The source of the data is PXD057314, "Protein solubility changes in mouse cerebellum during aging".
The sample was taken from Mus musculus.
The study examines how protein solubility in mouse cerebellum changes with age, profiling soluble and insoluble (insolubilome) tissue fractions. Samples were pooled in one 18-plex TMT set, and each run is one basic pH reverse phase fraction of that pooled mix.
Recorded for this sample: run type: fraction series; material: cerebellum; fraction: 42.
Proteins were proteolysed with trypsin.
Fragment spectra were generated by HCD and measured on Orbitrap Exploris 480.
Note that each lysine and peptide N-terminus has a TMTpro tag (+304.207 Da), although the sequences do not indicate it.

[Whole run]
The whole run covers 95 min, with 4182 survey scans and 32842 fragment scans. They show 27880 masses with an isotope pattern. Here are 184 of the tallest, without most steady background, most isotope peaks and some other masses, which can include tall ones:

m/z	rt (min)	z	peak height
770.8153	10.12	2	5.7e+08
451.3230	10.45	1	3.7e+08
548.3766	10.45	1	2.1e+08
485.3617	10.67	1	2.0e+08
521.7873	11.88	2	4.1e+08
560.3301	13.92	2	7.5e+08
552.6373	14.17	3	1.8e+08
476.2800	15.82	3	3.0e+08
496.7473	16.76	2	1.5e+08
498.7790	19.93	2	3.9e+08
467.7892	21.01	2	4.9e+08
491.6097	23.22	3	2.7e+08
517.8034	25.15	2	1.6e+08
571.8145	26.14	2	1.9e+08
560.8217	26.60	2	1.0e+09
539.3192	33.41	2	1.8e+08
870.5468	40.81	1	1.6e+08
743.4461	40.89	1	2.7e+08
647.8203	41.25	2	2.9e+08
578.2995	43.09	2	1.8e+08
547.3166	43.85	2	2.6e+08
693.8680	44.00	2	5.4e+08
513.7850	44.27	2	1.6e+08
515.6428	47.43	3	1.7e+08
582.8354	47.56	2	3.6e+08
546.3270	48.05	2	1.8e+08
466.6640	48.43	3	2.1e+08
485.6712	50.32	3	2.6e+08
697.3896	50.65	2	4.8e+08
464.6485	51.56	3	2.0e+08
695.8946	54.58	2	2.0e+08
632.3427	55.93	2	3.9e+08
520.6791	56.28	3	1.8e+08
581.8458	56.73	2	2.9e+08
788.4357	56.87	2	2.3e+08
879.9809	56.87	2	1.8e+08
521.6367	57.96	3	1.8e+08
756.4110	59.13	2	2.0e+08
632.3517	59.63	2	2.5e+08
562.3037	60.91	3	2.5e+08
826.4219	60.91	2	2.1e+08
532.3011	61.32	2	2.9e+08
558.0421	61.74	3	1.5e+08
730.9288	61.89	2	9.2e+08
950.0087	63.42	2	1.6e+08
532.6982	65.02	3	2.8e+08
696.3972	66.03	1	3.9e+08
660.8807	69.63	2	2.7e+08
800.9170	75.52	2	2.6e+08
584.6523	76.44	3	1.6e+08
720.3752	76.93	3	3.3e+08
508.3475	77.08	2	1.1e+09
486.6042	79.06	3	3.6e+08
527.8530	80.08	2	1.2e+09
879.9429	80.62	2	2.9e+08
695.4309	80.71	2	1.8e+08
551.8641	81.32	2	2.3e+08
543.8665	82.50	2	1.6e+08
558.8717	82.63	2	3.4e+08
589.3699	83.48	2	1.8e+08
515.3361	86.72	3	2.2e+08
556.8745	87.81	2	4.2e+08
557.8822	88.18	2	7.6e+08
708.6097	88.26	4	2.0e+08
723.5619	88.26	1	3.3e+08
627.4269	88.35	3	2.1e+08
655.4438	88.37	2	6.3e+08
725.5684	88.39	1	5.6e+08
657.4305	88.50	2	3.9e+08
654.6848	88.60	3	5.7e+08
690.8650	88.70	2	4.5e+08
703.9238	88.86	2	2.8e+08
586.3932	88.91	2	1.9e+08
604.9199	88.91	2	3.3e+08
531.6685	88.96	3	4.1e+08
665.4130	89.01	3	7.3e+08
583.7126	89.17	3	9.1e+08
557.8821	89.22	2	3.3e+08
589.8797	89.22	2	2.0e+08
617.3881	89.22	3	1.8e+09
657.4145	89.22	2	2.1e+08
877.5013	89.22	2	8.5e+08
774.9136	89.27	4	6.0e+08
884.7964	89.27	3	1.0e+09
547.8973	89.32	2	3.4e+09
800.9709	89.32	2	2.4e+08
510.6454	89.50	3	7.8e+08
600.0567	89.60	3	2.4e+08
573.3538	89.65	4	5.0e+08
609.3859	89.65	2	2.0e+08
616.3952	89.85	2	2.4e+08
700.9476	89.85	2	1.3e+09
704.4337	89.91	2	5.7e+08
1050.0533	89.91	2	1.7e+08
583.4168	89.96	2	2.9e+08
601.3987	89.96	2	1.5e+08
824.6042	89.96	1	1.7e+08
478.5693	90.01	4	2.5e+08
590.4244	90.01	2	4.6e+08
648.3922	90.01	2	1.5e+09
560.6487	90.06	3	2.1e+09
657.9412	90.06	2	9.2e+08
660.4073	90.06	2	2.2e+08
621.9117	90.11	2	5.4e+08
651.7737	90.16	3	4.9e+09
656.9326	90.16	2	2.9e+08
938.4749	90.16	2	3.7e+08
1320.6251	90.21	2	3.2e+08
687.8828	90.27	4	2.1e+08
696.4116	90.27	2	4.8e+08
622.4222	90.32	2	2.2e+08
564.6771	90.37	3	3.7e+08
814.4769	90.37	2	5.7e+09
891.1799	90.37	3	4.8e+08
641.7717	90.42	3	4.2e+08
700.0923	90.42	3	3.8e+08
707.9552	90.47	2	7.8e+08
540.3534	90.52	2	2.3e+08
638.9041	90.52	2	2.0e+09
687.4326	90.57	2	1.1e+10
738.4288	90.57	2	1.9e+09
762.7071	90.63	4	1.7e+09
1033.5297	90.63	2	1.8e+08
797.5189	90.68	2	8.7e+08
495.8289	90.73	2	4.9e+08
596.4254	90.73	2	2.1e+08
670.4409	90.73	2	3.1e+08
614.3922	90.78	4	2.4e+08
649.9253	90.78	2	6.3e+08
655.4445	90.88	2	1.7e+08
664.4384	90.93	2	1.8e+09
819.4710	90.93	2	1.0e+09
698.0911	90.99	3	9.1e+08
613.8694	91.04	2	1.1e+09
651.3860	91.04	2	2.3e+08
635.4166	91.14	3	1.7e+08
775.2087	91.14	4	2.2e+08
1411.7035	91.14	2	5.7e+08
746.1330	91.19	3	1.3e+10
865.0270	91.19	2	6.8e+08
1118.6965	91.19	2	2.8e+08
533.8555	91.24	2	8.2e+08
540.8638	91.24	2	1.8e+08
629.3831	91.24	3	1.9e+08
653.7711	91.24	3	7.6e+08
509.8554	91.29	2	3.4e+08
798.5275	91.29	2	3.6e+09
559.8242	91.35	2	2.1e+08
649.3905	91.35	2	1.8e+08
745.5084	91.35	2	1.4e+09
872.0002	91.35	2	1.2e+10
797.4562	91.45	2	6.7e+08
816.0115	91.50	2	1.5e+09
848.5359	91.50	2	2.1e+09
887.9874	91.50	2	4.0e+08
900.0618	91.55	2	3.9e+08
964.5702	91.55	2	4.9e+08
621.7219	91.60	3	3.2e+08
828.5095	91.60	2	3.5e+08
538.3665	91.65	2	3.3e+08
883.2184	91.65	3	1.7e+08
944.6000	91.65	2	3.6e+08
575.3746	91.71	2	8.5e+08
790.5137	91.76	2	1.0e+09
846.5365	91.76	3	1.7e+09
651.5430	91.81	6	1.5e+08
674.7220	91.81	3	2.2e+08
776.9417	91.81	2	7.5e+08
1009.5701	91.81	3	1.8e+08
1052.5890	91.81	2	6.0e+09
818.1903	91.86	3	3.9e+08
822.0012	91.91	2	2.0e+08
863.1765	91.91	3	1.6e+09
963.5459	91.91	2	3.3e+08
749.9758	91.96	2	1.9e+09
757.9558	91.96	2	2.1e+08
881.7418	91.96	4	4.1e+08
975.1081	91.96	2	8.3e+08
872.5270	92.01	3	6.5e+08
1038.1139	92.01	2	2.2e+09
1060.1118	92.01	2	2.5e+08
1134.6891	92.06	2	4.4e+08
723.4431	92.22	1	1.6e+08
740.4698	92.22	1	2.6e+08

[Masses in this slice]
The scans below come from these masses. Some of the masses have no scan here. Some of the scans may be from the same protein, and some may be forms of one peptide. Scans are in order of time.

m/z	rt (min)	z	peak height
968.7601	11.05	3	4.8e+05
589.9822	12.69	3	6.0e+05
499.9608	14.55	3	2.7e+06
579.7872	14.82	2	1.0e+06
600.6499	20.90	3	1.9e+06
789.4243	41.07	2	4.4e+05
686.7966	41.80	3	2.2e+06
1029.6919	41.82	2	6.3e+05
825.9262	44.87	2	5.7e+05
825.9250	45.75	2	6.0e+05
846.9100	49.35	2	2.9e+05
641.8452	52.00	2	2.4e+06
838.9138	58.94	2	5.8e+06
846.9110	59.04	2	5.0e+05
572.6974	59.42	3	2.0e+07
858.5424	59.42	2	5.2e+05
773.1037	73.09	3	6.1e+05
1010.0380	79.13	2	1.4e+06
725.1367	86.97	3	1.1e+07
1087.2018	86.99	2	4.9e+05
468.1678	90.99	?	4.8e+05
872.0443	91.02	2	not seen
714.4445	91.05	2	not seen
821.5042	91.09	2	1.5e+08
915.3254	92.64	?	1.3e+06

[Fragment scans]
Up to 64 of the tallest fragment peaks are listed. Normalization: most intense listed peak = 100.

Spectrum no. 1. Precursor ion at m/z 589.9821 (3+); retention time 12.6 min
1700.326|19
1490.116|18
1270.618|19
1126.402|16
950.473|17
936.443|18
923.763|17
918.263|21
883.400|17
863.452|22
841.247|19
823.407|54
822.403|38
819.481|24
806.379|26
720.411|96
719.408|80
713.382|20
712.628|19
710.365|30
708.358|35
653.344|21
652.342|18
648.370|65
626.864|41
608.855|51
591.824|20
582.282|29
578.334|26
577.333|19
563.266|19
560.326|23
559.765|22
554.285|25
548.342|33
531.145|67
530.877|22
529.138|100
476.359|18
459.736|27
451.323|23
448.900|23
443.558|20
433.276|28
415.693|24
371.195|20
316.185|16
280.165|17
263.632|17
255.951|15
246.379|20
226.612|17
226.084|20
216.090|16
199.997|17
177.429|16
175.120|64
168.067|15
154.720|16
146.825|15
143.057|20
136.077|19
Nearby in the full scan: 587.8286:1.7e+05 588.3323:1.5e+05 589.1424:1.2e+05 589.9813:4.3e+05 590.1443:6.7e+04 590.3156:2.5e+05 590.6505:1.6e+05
Fragment annotation: 175.120 (y1 +R); 554.285 (y5); 708.358 (y7 +GP); 822.403 (y8 +N); 950.473 (y9 +Q); 433.276 (b1 +Q); 577.333 (b3 +GS); 648.370 (b4 +A); 719.408 (b5 +A)
Peptide candidates: {"QGSAAVQNGPAGHNR": 0.99}

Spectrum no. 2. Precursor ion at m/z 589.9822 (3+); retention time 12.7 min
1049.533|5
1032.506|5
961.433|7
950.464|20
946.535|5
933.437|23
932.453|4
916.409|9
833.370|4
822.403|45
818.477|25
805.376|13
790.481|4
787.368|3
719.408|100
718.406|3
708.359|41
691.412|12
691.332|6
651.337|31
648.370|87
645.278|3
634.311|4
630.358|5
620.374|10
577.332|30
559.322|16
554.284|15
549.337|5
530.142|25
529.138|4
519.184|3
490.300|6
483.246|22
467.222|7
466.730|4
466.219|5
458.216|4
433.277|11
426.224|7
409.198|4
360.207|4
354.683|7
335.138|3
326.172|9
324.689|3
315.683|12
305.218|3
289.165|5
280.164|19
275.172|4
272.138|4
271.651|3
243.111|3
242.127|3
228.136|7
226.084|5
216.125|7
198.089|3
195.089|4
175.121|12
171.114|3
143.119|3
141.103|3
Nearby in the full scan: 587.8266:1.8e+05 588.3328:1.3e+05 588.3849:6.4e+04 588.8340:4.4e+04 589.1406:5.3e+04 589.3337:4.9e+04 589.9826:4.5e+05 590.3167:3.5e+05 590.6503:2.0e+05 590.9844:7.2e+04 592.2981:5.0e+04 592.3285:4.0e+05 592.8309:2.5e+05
The same precursor as scan 1 and at about the same time. The peaks in common include that scan's b3, b4, b5, y1, y5, y7, y8 and y9.
Fragment annotation: 175.121 (y1 +R); 289.165 (y2 +N); 426.224 (y3 +H); 483.246 (y4 +G); 242.127 (y4 2+); 554.284 (y5 +A); 651.337 (y6 +P); 326.172 (y6 2+); 708.359 (y7 +G); 354.683 (y7 2+); 822.403 (y8 +N); 950.464 (y9 +Q); 1049.533 (y10 +V); 433.277 (b1 +Q); 490.300 (b2 +G); 577.332 (b3 +S); 648.370 (b4 +A); 719.408 (b5 +A); 818.477 (b6 +V); 946.535 (b7 +Q); 272.138 (y2-NH3); 409.198 (y3-NH3); 466.219 (y4-NH3); 634.311 (y6-NH3); 691.332 (y7-NH3); 805.376 (y8-NH3); 933.437 (y9-NH3); 467.222 (y9-NH3 2+); 1032.506 (y10-NH3); 559.322 (b3-H2O); 630.358 (b4-H2O); 549.337 (a3); 620.374 (a4); 691.412 (a5); 790.481 (a6); 143.119 (int AV-CO); 171.114 (int AV); 195.089 (int GH); 228.136 (int VQ); 243.111 (int QN); 305.218 (whole tag)
Peptide candidates: {"QGSAAVQNGPAGHNR": 0.99}

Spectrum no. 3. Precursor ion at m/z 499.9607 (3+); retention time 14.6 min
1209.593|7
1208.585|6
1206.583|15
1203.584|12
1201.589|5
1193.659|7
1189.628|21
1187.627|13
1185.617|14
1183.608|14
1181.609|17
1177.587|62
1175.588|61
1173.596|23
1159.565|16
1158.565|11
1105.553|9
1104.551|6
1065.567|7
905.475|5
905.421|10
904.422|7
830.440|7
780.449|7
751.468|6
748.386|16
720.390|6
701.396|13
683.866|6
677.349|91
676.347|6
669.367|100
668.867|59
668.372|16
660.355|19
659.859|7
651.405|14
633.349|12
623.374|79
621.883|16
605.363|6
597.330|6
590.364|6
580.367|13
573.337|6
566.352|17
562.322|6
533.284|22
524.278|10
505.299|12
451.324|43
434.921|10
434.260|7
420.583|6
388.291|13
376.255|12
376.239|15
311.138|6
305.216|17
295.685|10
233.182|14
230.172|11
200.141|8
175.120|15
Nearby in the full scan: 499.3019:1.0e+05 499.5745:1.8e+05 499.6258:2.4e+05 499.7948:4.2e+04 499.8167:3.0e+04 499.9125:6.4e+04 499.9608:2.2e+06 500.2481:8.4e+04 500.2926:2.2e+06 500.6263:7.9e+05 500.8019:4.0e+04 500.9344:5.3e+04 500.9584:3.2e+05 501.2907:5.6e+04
Fragment annotation: 451.324 (y1 +K); 580.367 (y2 +E); 651.405 (y3 +A); 780.449 (y4 +E); 434.260 (b1 +E); 590.364 (b2 +R); 295.685 (b2 2+); 524.278 (b6 2+); 573.337 (b2-NH3); 701.396 (b3-NH3); 830.440 (b4-NH3); 305.216 (whole tag)
Peptide candidates: {"ERQEAEK": 0.90}

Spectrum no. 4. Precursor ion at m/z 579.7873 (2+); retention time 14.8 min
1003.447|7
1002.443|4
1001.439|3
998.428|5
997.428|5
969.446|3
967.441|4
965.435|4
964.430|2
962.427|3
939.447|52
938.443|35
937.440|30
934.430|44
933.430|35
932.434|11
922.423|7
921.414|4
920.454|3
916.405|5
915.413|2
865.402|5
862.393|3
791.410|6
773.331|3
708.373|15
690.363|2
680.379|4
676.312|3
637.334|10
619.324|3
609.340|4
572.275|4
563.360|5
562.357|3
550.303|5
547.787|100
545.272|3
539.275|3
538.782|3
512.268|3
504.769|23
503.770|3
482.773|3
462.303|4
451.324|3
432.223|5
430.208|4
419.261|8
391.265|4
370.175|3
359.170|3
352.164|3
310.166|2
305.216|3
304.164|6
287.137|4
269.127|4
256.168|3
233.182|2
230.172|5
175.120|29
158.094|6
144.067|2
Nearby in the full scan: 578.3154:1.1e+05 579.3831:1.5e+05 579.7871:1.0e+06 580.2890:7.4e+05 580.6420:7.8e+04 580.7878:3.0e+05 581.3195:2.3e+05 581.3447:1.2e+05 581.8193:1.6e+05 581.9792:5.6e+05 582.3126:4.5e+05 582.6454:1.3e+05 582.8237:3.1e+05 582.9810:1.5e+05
Fragment annotation: 175.120 (y1 +R); 304.164 (y2 +E); 419.261 (b1 +N); 550.303 (b2 +M); 637.334 (b3 +S); 708.373 (b4 +A); 158.094 (y1-NH3); 287.137 (y2-NH3); 545.272 (y5-CH4SO); 676.312 (y6-CH4SO); 619.324 (b3-H2O); 690.363 (b4-H2O); 791.410 (b5-CH4SO); 920.454 (b6-CH4SO); 391.265 (a1); 609.340 (a3); 680.379 (a4); 547.787 (precursor-CH4SO 2+); 305.216 (whole tag)
Peptide candidates: {"NMSAM[Oxidation]ER": 0.99}

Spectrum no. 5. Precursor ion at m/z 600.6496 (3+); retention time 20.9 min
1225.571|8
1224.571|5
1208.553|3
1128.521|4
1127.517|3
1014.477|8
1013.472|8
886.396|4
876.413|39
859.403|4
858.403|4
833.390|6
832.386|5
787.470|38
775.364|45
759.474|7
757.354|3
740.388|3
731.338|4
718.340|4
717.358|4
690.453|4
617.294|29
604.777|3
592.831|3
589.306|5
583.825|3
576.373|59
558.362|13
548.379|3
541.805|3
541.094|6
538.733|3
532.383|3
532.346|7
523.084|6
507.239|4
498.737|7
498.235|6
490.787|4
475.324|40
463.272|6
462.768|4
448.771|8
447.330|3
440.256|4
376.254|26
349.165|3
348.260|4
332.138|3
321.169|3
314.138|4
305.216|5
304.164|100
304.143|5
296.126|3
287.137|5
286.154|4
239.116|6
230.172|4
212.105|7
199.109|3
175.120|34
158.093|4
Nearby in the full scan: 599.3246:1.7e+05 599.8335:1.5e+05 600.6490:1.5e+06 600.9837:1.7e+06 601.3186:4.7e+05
Fragment annotation: 175.120 (y1 +R); 304.164 (y2 +E); 617.294 (y5 +PTD); 718.340 (y6 +T); 775.364 (y7 +G); 876.413 (y8 +T); 1013.472 (y9 +H); 507.239 (y9 2+); 1127.517 (y10 +N); 1224.571 (y11 +P); 376.254 (b1 +A); 475.324 (b2 +V); 576.373 (b3 +T); 787.470 (b5 +PN); 462.768 (b6 2+ +H); 541.805 (b8 2+ +TG); 158.093 (y1-NH3); 286.154 (y2-H2O); 287.137 (y2-NH3); 757.354 (y7-H2O); 858.403 (y8-H2O); 498.235 (y9-H2O 2+); 558.362 (b3-H2O); 348.260 (a1); 447.330 (a2); 548.379 (a3); 759.474 (a5); 199.109 (int TP); 212.105 (int PN); 239.116 (int HT); 296.126 (int PTD-H2O); 314.138 (int PTD); 349.165 (int PNH); 305.216 (whole tag); 498.737 (y9-H2O 2+ 13C); 859.403 (y8-H2O 13C); 1014.477 (y9 13C); 1128.521 (y10 13C)
Peptide candidates: {"AVTPNHTGTPTDER": 0.99}

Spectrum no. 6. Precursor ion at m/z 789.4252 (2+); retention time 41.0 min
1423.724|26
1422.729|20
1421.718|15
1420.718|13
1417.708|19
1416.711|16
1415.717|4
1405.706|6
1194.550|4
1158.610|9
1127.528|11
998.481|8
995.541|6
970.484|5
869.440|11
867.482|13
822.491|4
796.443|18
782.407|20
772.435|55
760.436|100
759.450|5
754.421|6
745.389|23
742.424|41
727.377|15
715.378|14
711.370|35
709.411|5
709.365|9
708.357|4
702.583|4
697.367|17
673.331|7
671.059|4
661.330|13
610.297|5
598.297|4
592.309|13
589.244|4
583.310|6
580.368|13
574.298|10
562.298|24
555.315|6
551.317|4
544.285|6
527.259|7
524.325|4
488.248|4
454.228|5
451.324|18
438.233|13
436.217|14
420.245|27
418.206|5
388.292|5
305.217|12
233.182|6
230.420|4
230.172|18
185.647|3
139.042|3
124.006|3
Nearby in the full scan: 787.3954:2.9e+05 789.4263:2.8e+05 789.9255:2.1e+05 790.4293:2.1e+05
Fragment annotation: 451.324 (y1 +K); 580.368 (y2 +E); 709.411 (y3 +E); 796.443 (y4 +S); 867.482 (y5 +A); 995.541 (y6 +Q); 1158.610 (y7 +Y); 420.245 (b1 +D); 583.310 (b2 +Y); 711.370 (b3 +Q); 782.407 (b4 +A); 869.440 (b5 +S); 998.481 (b6 +E); 1127.528 (b7 +E); 555.315 (a2); 970.484 (a6); 305.217 (whole tag)
Peptide candidates: {"DYQASEEK": 0.99}

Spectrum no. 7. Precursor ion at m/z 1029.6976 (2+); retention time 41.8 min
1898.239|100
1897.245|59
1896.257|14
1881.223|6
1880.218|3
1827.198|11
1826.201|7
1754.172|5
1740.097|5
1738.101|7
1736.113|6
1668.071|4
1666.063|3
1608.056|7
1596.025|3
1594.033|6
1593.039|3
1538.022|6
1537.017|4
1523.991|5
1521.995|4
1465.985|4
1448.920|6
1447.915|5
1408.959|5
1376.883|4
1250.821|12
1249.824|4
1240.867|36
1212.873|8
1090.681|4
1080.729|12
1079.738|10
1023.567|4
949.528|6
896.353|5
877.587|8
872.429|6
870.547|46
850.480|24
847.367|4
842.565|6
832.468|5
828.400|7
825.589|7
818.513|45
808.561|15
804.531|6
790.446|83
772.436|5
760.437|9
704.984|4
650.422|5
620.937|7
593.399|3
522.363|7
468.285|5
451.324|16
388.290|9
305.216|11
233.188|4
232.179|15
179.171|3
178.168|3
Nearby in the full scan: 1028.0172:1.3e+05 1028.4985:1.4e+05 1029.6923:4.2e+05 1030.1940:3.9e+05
Fragment annotation: 451.324 (y1 +K); 522.363 (y2 +A); 593.399 (y3 +A); 650.422 (y4 +G); 818.513 (y6 +PA); 1250.821 (y7 +K); 808.561 (b2 +AK); 1240.867 (b3 +K); 1408.959 (b5 +PA); 704.984 (b5 2+); 1465.985 (b6 +G); 1537.017 (b7 +A); 1608.056 (b8 +A); 804.531 (b8 2+); 1212.873 (a3); 305.216 (whole tag); 1538.022 (b7 13C)
Peptide candidates: {"AKKPAGAAK": 0.90}

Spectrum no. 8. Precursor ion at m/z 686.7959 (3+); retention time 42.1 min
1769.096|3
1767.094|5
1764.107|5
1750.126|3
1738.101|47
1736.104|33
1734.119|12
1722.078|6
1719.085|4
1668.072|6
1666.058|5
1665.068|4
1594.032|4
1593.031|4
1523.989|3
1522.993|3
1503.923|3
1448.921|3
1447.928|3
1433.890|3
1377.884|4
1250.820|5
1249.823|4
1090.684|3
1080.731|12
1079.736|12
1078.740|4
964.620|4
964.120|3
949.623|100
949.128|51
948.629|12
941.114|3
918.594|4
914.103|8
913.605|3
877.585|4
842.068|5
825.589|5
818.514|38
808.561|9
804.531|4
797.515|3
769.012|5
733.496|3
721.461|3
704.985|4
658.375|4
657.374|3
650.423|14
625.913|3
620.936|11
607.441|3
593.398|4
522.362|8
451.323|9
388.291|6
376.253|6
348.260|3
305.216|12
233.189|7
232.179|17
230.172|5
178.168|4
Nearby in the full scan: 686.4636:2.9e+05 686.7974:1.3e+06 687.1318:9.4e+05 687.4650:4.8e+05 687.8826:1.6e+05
The same neutral mass as scan 7, in a different charge state and at about the same time. Recurring here: scan 7's b5 2+, b8 2+, y1, y2, y3, y4, y6 and y7.
Fragment annotation: 451.323 (y1 +K); 522.362 (y2 +A); 593.398 (y3 +A); 650.423 (y4 +G); 721.461 (y5 +A); 818.514 (y6 +P); 1250.820 (y7 +K); 625.913 (y7 2+); 842.068 (y8 2+ +K); 376.253 (b1 +A); 808.561 (b2 +K); 620.936 (b3 2+ +K); 704.985 (b5 2+ +PA); 733.496 (b6 2+ +G); 769.012 (b7 2+ +A); 804.531 (b8 2+ +A); 348.260 (a1); 305.216 (whole tag)
Peptide candidates: {"AKKPAGAAK": 0.99}

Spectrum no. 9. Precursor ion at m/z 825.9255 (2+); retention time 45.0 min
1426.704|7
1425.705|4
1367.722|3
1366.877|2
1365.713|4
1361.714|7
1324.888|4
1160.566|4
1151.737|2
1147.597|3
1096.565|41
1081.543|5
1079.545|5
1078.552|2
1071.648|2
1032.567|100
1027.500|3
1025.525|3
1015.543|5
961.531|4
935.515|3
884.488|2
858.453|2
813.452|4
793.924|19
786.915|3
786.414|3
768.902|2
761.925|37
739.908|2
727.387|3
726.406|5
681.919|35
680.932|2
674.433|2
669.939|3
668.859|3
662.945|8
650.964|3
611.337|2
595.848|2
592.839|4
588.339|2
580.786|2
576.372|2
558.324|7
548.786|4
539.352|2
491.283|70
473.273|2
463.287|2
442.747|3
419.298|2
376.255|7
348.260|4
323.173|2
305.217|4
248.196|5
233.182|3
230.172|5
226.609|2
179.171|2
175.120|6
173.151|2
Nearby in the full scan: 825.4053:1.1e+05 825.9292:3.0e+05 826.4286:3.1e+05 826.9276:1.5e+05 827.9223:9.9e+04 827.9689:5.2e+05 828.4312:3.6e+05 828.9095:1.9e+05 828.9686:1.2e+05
Fragment annotation: 175.120 (y1 +R); 1160.566 (y10); 580.786 (y10 2+); 376.255 (b1 +A); 491.283 (b2 +D); 588.339 (b3 +P); 813.452 (b5 +PQ); 884.488 (b6 +A); 1096.565 (y10-CH4SO); 548.786 (y10-CH4SO 2+); 473.273 (b2-H2O); 348.260 (a1); 463.287 (a2); 793.924 (precursor-CH4SO 2+); 323.173 (int PPQ); 305.217 (whole tag)
Peptide candidates: {"ADPPQAM[Oxidation]NALM[Oxidation]R": 0.98}

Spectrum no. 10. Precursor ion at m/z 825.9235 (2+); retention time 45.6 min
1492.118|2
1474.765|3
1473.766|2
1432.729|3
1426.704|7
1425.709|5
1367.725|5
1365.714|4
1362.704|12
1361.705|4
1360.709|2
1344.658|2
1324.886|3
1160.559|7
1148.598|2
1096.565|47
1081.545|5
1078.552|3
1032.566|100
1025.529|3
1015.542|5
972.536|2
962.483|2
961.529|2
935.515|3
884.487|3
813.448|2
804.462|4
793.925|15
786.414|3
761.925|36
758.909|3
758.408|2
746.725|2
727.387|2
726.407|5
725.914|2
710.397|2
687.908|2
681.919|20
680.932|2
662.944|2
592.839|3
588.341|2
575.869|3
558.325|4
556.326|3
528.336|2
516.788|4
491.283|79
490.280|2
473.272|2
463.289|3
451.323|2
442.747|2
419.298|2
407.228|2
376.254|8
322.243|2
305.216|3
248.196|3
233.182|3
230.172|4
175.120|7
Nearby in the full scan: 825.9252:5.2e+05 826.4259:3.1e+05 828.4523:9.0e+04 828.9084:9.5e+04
Same precursor as scan 9. Recurring here: scan 9's b1, b2, b3, b5, b6, y1 and y10.
Fragment annotation: 175.120 (y1 +R); 1160.559 (y10); 376.254 (b1 +A); 491.283 (b2 +D); 588.341 (b3 +P); 813.448 (b5 +PQ); 884.487 (b6 +A); 556.326 (y5-CH4SO); 1096.565 (y10-CH4SO); 473.272 (b2-H2O); 463.289 (a2); 793.925 (precursor-CH4SO 2+); 305.216 (whole tag)
Peptide candidates: {"ADPPQAM[Oxidation]NALM[Oxidation]R": 0.99}

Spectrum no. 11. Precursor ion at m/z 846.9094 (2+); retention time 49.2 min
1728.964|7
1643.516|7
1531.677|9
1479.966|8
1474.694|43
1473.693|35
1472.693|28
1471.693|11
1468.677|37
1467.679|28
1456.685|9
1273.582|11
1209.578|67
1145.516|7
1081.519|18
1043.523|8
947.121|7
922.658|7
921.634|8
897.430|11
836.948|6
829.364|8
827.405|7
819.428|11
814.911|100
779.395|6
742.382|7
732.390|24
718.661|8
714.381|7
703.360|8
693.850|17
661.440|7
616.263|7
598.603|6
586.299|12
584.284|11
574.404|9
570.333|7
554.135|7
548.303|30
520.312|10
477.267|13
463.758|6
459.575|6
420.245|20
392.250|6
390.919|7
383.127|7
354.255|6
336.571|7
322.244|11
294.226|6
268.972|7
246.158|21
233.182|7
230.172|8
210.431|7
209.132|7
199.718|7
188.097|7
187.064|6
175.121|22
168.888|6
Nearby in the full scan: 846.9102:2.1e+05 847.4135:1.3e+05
Fragment annotation: 175.121 (y1 +R); 246.158 (y2 +A); 586.299 (y5 +PNE); 1145.516 (y10); 1273.582 (y12 +GA); 420.245 (b1 +D); 477.267 (b2 +G); 548.303 (b3 +A); 732.390 (b5 +PS); 897.430 (y8-CH4SO); 1081.519 (y10-CH4SO); 1209.578 (y12-CH4SO); 714.381 (b5-H2O); 1043.523 (b8-CH4SO); 392.250 (a1); 520.312 (a3); 814.911 (precursor-CH4SO 2+)
Peptide candidates: {"DGAPSPM[Oxidation]MPNEAR": 0.55, "DGAPSPMM[Oxidation]PNEAR": 0.45}
The peaks do not settle the modification site.

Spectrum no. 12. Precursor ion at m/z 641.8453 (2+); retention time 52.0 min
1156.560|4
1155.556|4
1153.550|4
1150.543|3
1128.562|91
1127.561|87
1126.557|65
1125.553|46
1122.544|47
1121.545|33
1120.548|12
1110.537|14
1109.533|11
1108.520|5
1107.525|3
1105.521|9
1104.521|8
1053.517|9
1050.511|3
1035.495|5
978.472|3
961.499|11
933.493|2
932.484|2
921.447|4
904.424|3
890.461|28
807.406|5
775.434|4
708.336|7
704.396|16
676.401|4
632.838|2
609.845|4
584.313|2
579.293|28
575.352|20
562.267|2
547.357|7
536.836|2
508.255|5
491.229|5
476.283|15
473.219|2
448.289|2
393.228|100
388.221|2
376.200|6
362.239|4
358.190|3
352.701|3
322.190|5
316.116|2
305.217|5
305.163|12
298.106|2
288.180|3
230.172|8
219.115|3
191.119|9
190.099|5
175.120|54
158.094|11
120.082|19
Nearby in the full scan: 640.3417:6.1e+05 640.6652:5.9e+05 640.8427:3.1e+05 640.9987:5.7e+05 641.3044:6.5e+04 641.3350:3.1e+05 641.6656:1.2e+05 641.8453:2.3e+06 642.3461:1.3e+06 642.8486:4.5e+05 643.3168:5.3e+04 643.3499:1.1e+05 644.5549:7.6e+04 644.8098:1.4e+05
Fragment annotation: 175.120 (y1 +R); 322.190 (y2 +F); 393.228 (y3 +A); 508.255 (y4 +D); 579.293 (y5 +A); 708.336 (y6 +E); 807.406 (y7 +V); 921.447 (y8 +N); 362.239 (b1 +G); 476.283 (b2 +N); 575.352 (b3 +V); 704.396 (b4 +E); 775.434 (b5 +A); 890.461 (b6 +D); 961.499 (b7 +A); 158.094 (y1-NH3); 305.163 (y2-NH3); 376.200 (y3-NH3); 491.229 (y4-NH3); 562.267 (y5-NH3); 904.424 (y8-NH3); 448.289 (a2); 547.357 (a3); 676.401 (a4); 632.838 (precursor-H2O 2+); 191.119 (int AF-CO); 219.115 (int AF); 298.106 (int EAD-H2O); 316.116 (int EAD); 120.082 (imm(F)); 305.217 (whole tag)
Peptide candidates: {"GNVEADAFR": 0.99}

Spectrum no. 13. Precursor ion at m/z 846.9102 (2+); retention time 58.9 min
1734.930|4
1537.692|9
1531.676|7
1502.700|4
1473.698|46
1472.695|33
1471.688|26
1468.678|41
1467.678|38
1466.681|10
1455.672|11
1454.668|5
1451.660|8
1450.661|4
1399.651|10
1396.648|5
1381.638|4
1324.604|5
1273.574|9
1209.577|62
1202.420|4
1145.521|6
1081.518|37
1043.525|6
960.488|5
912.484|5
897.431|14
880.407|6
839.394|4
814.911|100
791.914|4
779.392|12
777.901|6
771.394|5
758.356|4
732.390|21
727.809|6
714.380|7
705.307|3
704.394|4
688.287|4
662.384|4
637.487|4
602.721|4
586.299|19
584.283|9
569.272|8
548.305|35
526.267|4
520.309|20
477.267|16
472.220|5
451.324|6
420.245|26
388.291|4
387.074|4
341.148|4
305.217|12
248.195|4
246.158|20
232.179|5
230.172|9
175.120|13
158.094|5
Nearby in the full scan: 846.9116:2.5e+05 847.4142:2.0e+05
Fragment annotation: 175.120 (y1 +R); 246.158 (y2 +A); 586.299 (y5 +PNE); 1145.521 (y10); 1273.574 (y12 +GA); 420.245 (b1 +D); 477.267 (b2 +G); 548.305 (b3 +A); 732.390 (b5 +PS); 960.488 (b7 +PM); 158.094 (y1-NH3); 472.220 (y4-NH3); 569.272 (y5-NH3); 897.431 (y8-CH4SO); 1081.518 (y10-CH4SO); 1209.577 (y12-CH4SO); 714.380 (b5-H2O); 1043.525 (b8-CH4SO); 520.309 (a3); 704.394 (a5); 814.911 (precursor-CH4SO 2+); 341.148 (int PNE); 305.217 (whole tag)
Peptide candidates: {"DGAPSPMM[Oxidation]PNEAR": 0.85, "DGAPSPM[Oxidation]MPNEAR": 0.10}
The peaks do not settle the modification site.

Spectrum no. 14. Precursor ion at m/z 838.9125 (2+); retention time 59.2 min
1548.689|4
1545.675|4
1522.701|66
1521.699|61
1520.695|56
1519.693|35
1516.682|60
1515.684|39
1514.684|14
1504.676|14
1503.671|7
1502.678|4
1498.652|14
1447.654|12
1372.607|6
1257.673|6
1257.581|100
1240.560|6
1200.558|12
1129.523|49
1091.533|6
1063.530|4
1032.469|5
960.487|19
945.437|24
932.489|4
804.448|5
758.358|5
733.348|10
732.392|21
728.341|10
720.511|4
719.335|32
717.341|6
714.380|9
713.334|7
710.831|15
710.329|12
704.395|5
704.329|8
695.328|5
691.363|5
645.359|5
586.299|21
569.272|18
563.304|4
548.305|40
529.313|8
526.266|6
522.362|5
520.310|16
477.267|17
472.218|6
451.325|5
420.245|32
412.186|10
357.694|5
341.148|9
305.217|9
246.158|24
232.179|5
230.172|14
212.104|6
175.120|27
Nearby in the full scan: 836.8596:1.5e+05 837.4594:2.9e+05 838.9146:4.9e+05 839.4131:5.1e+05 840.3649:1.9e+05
Against scan 13, the neutral mass is about 16.00 Da lighter. Recurring here: scan 13's b1, b2, b3, b5, b7, y1, y2 and y5. Moved by the same mass: scan 13's y10 to 1129.523, y12 to 1257.581.
Fragment annotation: 175.120 (y1 +R); 246.158 (y2 +A); 586.299 (y5 +PNE); 717.341 (y6 +M); 945.437 (y8 +PM); 1032.469 (y9 +S); 1129.523 (y10 +P); 1200.558 (y11 +A); 1257.581 (y12 +G); 420.245 (b1 +D); 477.267 (b2 +G); 548.305 (b3 +A); 645.359 (b4 +P); 732.392 (b5 +S); 960.487 (b7 +PM); 1091.533 (b8 +M); 472.218 (y4-NH3); 569.272 (y5-NH3); 1240.560 (y12-NH3); 714.380 (b5-H2O); 520.310 (a3); 704.395 (a5); 932.489 (a7); 1063.530 (a8); 212.104 (int PN); 341.148 (int PNE); 412.186 (int PNEA); 305.217 (whole tag)
Peptide candidates: {"DGAPSPMMPNEAR": 0.99}

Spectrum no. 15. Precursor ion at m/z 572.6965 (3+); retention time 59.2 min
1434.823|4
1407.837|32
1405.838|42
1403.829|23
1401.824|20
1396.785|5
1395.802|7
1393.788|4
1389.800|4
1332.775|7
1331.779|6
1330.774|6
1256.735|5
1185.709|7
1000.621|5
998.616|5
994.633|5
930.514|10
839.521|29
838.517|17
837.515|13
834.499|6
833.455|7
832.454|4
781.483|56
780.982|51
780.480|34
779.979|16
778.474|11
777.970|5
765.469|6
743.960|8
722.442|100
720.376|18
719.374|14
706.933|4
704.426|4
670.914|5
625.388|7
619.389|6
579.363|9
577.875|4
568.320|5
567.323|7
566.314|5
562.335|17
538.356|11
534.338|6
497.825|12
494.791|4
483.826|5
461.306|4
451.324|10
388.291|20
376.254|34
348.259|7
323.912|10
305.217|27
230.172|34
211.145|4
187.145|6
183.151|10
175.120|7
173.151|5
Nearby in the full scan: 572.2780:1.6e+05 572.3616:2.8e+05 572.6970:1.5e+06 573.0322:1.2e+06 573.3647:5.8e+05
Fragment annotation: 451.324 (y1 +K); 538.356 (y2 +S); 625.388 (y3 +S); 722.442 (y4 +P); 577.875 (y5 2+ +K); 670.914 (y6 2+ +W); 376.254 (b1 +A); 562.335 (b2 +W); 994.633 (b3 +K); 497.825 (b3 2+); 704.426 (y4-H2O); 348.259 (a1); 534.338 (a2); 305.217 (whole tag)
Peptide candidates: {"AWKPSSK": 0.99}

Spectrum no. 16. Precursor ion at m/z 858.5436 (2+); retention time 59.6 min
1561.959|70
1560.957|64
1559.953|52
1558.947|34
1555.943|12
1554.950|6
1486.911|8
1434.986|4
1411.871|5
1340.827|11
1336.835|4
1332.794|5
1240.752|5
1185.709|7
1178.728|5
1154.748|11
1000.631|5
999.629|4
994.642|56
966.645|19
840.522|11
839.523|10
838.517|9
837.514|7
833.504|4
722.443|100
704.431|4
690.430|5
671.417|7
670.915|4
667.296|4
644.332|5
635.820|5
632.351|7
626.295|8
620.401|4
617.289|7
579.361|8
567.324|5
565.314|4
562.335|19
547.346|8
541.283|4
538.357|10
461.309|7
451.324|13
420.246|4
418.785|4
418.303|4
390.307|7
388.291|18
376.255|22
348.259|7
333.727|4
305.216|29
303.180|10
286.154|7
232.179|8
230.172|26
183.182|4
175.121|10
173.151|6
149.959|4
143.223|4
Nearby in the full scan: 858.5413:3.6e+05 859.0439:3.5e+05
Same neutral mass as scan 15, in a different charge state and at about the same time. Recurring here: scan 15's b1, b2, b3, y1, y2, y4 and y6 2+.
Fragment annotation: 451.324 (y1 +K); 538.357 (y2 +S); 722.443 (y4 +PS); 1154.748 (y5 +K); 1340.827 (y6 +W); 670.915 (y6 2+); 376.255 (b1 +A); 562.335 (b2 +W); 994.642 (b3 +K); 1178.728 (b5 +PS); 704.431 (y4-H2O); 348.259 (a1); 966.645 (a3); 305.216 (whole tag); 671.417 (y6 2+ 13C)
Peptide candidates: {"AWKPSSK": 0.99}

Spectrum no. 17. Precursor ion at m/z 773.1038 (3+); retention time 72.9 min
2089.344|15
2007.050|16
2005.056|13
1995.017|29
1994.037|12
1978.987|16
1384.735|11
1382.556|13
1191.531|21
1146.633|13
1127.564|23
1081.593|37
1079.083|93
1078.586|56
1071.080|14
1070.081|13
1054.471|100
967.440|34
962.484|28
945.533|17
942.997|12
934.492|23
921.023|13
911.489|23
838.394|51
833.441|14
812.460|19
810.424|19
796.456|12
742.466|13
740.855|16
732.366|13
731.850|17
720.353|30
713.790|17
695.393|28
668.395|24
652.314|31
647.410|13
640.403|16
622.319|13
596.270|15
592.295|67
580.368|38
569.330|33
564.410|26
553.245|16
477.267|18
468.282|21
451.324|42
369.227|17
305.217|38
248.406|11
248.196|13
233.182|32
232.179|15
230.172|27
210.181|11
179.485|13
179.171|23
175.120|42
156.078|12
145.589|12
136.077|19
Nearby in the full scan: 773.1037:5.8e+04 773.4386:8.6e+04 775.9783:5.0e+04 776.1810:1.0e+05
Fragment annotation: 451.324 (y1 +K); 580.368 (y2 +E); 695.393 (y3 +D); 810.424 (y4 +D); 921.023 (y10 2+); 477.267 (b2 +GD); 592.295 (b3 +D); 720.353 (b4 +Q); 833.441 (b5 +L); 962.484 (b6 +E); 934.492 (a6); 305.217 (whole tag)
Peptide candidates: {"GDDQLELKDDEK": 0.99}

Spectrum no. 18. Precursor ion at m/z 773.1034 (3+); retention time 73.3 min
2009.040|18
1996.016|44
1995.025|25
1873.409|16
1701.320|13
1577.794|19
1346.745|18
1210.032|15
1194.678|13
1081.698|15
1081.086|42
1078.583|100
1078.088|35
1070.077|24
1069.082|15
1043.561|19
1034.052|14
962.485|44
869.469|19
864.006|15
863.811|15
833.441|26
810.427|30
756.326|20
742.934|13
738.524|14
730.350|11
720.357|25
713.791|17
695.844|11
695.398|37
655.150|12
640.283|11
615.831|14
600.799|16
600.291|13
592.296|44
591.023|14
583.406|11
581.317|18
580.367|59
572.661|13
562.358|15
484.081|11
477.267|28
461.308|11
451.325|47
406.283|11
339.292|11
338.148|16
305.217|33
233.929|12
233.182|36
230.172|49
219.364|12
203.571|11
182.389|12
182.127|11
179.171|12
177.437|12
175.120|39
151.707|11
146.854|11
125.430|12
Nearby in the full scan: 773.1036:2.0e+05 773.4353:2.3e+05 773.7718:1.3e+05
The same precursor as scan 17 and at about the same time. The peaks in common include scan 17's b3, b4, b5, b6, y1, y2, y3 and y4.
Fragment annotation: 451.325 (y1 +K); 580.367 (y2 +E); 695.398 (y3 +D); 810.427 (y4 +D); 742.934 (y7 2+ +ELK); 477.267 (b2 +GD); 592.296 (b3 +D); 720.357 (b4 +Q); 833.441 (b5 +L); 962.485 (b6 +E); 869.469 (b10 2+); 562.358 (y2-H2O); 305.217 (whole tag)
Peptide candidates: {"GDDQLELKDDEK": 0.99}

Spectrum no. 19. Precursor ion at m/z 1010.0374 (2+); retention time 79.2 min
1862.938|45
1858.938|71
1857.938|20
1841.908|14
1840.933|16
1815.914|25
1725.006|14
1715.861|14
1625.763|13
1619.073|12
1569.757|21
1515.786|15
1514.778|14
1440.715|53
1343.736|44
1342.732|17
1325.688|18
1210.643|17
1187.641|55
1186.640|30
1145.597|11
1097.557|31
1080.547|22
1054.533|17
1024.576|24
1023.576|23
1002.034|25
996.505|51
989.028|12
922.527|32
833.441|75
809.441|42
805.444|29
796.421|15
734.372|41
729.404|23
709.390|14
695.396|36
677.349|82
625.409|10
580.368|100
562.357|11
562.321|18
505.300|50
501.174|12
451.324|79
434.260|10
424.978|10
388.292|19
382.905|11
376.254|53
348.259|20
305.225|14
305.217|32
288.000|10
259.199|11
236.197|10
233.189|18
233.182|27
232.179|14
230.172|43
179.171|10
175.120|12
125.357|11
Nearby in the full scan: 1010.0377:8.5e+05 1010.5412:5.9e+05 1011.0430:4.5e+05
Fragment annotation: 451.324 (y1 +K); 580.368 (y2 +E); 695.396 (y3 +D); 809.441 (y4 +N); 922.527 (y5 +L); 1023.576 (y6 +T); 1186.640 (y7 +Y); 1342.732 (y9 +GV); 1514.778 (y11 +GD); 376.254 (b1 +A); 505.300 (b2 +E); 562.321 (b3 +G); 677.349 (b4 +D); 734.372 (b5 +G); 833.441 (b6 +V); 996.505 (b7 +Y); 1097.557 (b8 +T); 1210.643 (b9 +L); 562.357 (y2-H2O); 348.259 (a1); 805.444 (a6); 305.217 (whole tag); 1024.576 (y6 13C); 1515.786 (y11 13C)
Peptide candidates: {"AEGDGVYTLNDEK": 0.99}

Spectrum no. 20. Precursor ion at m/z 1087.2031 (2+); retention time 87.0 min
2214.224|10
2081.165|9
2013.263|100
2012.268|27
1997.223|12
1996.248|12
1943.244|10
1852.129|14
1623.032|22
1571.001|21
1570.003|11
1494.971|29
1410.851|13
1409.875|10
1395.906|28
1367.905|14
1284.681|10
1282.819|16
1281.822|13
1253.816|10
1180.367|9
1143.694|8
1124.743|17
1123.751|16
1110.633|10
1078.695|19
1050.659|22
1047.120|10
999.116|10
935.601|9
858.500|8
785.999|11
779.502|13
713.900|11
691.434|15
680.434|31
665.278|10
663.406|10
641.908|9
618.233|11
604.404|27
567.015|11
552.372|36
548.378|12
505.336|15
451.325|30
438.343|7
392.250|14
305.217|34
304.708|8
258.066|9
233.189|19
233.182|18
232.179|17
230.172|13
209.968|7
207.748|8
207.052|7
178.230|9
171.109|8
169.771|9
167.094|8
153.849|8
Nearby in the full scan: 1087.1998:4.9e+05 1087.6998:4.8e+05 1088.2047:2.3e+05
Fragment annotation: 451.325 (y1 +K); 552.372 (y2 +T); 680.434 (y3 +Q); 779.502 (y4 +V); 1050.659 (y7 +GTL); 1570.003 (y9 +SK); 392.250 (b1 +S); 505.336 (b2 +L); 604.404 (b3 +V); 691.434 (b4 +S); 1123.751 (b5 +K); 1281.822 (b7 +GT); 663.406 (y3-NH3); 1253.816 (a7); 1078.695 (precursor-NH3 2+); 305.217 (whole tag); 1282.819 (b7 13C)
Peptide candidates: {"SLVSKGTLVQTK": 0.99}

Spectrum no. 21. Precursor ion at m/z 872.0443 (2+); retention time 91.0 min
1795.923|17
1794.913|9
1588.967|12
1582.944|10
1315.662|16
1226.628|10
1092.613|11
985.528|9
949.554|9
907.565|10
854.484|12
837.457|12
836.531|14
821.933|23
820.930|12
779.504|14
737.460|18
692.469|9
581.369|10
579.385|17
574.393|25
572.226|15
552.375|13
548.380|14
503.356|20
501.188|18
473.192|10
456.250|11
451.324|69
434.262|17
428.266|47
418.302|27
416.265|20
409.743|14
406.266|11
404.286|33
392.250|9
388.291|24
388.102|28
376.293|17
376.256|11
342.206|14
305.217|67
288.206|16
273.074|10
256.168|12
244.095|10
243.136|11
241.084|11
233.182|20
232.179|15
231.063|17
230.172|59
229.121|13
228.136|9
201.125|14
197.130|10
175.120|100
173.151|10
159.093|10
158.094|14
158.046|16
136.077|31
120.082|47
Fragment annotation: 451.324 (y1 +K); 579.385 (y2 +Q); 692.469 (y3 +L); 779.504 (y4 +S); 907.565 (y5 +Q); 404.286 (b1 +V); 503.356 (b2 +V); 574.393 (b3 +A); 737.460 (b4 +Y); 836.531 (b5 +V); 376.293 (a1); 136.077 (imm(Y)); 305.217 (whole tag)
Peptide candidates: {"VVAYVQSLQK": 0.99}

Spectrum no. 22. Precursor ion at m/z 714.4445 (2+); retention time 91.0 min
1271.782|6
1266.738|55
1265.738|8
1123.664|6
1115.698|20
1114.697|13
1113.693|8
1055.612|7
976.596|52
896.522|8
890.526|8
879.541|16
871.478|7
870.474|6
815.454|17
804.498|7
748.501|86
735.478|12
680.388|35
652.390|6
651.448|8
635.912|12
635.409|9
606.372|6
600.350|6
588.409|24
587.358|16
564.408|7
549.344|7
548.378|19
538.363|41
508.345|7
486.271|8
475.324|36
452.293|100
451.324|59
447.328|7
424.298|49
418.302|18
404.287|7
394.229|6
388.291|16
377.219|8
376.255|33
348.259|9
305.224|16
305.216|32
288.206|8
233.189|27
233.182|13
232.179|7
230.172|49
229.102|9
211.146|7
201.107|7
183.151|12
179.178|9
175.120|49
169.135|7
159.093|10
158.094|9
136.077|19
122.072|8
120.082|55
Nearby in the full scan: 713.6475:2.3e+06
Fragment annotation: 451.324 (y1 +K); 538.363 (y2 +S); 651.448 (y3 +I); 748.501 (y4 +P); 879.541 (y5 +M); 976.596 (y6 +P); 452.293 (b1 +F); 549.344 (b2 +P); 680.388 (b3 +M); 890.526 (b5 +PI); 424.298 (a1); 652.390 (a3); 120.082 (imm(F)); 305.216 (whole tag)
Peptide candidates: {"FPMPISK": 0.90}

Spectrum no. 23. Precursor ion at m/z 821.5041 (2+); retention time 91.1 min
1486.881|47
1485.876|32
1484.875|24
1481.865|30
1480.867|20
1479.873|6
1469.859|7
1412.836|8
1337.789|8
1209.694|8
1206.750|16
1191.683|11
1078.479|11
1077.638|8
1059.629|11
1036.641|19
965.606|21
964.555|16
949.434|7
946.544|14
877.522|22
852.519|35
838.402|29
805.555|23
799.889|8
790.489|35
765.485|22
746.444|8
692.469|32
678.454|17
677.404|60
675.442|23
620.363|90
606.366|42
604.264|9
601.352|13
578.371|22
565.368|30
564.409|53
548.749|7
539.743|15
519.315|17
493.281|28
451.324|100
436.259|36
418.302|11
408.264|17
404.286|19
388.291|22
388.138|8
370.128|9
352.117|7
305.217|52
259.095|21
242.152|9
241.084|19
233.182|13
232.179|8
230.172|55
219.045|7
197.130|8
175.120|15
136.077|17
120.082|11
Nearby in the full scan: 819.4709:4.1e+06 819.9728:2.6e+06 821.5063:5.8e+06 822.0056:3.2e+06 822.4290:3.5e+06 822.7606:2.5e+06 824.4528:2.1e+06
Fragment annotation: 451.324 (y1 +K); 565.368 (y2 +N); 678.454 (y3 +L); 765.485 (y4 +S); 852.519 (y5 +S); 965.606 (y6 +L); 1036.641 (y7 +A); 1206.750 (y9 +GL); 436.259 (b1 +M); 493.281 (b2 +G); 606.366 (b3 +L); 677.404 (b4 +A); 790.489 (b5 +L); 877.522 (b6 +S); 964.555 (b7 +S); 1077.638 (b8 +L); 1191.683 (b9 +N); 946.544 (b7-H2O); 1059.629 (b8-H2O); 408.264 (a1); 578.371 (a3); 242.152 (int GLA); 305.217 (whole tag)
Peptide candidates: {"MGLALSSLNK": 0.99}

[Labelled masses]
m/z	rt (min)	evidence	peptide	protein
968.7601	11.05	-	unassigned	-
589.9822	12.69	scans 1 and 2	QGSAAVQNGPAGHNR	Rftn1
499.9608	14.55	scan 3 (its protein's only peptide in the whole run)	ERQEAEK	Snrpa1 (rests on one peptide)
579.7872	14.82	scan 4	NMSAM[Oxidation]ER	Arpc1a
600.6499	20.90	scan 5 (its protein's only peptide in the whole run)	AVTPNHTGTPTDER	Pip5k1c (rests on one peptide)
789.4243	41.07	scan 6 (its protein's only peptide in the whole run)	DYQASEEK	Fbxl18 (rests on one peptide)
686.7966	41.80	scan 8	AKKPAGAAK	H1-3 (or a close relative)
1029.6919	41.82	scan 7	AKKPAGAAK	H1-3 (or a close relative)
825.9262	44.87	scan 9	ADPPQAM[Oxidation]NALM[Oxidation]R	Ilf3
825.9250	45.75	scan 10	ADPPQAM[Oxidation]NALM[Oxidation]R	Ilf3
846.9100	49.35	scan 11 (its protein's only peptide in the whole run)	DGAPSPM[Oxidation]MPNEAR (site uncertain)	Polr2b (rests on one peptide)
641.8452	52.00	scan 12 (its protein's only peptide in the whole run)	GNVEADAFR	Fbxo22 (rests on one peptide)
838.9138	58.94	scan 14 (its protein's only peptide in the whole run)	DGAPSPMMPNEAR	Polr2b (rests on one peptide)
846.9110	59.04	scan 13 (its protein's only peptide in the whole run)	DGAPSPMM[Oxidation]PNEAR (site uncertain)	Polr2b (rests on one peptide)
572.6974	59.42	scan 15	AWKPSSK	Eif4g1
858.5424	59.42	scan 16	AWKPSSK	Eif4g1
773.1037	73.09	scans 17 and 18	GDDQLELKDDEK	Hnrnpc
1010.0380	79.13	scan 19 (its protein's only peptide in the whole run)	AEGDGVYTLNDEK	Hp (rests on one peptide)
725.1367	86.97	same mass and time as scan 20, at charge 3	SLVSKGTLVQTK	H1-3 (or a close relative)
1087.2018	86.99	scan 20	SLVSKGTLVQTK	H1-3 (or a close relative)
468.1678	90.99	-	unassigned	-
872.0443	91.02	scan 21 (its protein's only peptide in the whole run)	VVAYVQSLQK	Rabggtb (rests on one peptide)
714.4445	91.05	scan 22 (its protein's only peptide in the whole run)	FPMPISK	Aoc1l3 (rests on one peptide)
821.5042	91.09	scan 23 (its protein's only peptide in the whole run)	MGLALSSLNK	Sgta (rests on one peptide)
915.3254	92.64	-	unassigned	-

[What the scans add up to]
- Scans 7, 8 and 20: 2 peptides of Histone H1.3 (H1-3, P43277). These scans cover residues 87-98 and 129-137 of its 221 residues. Each could also come from a close relative.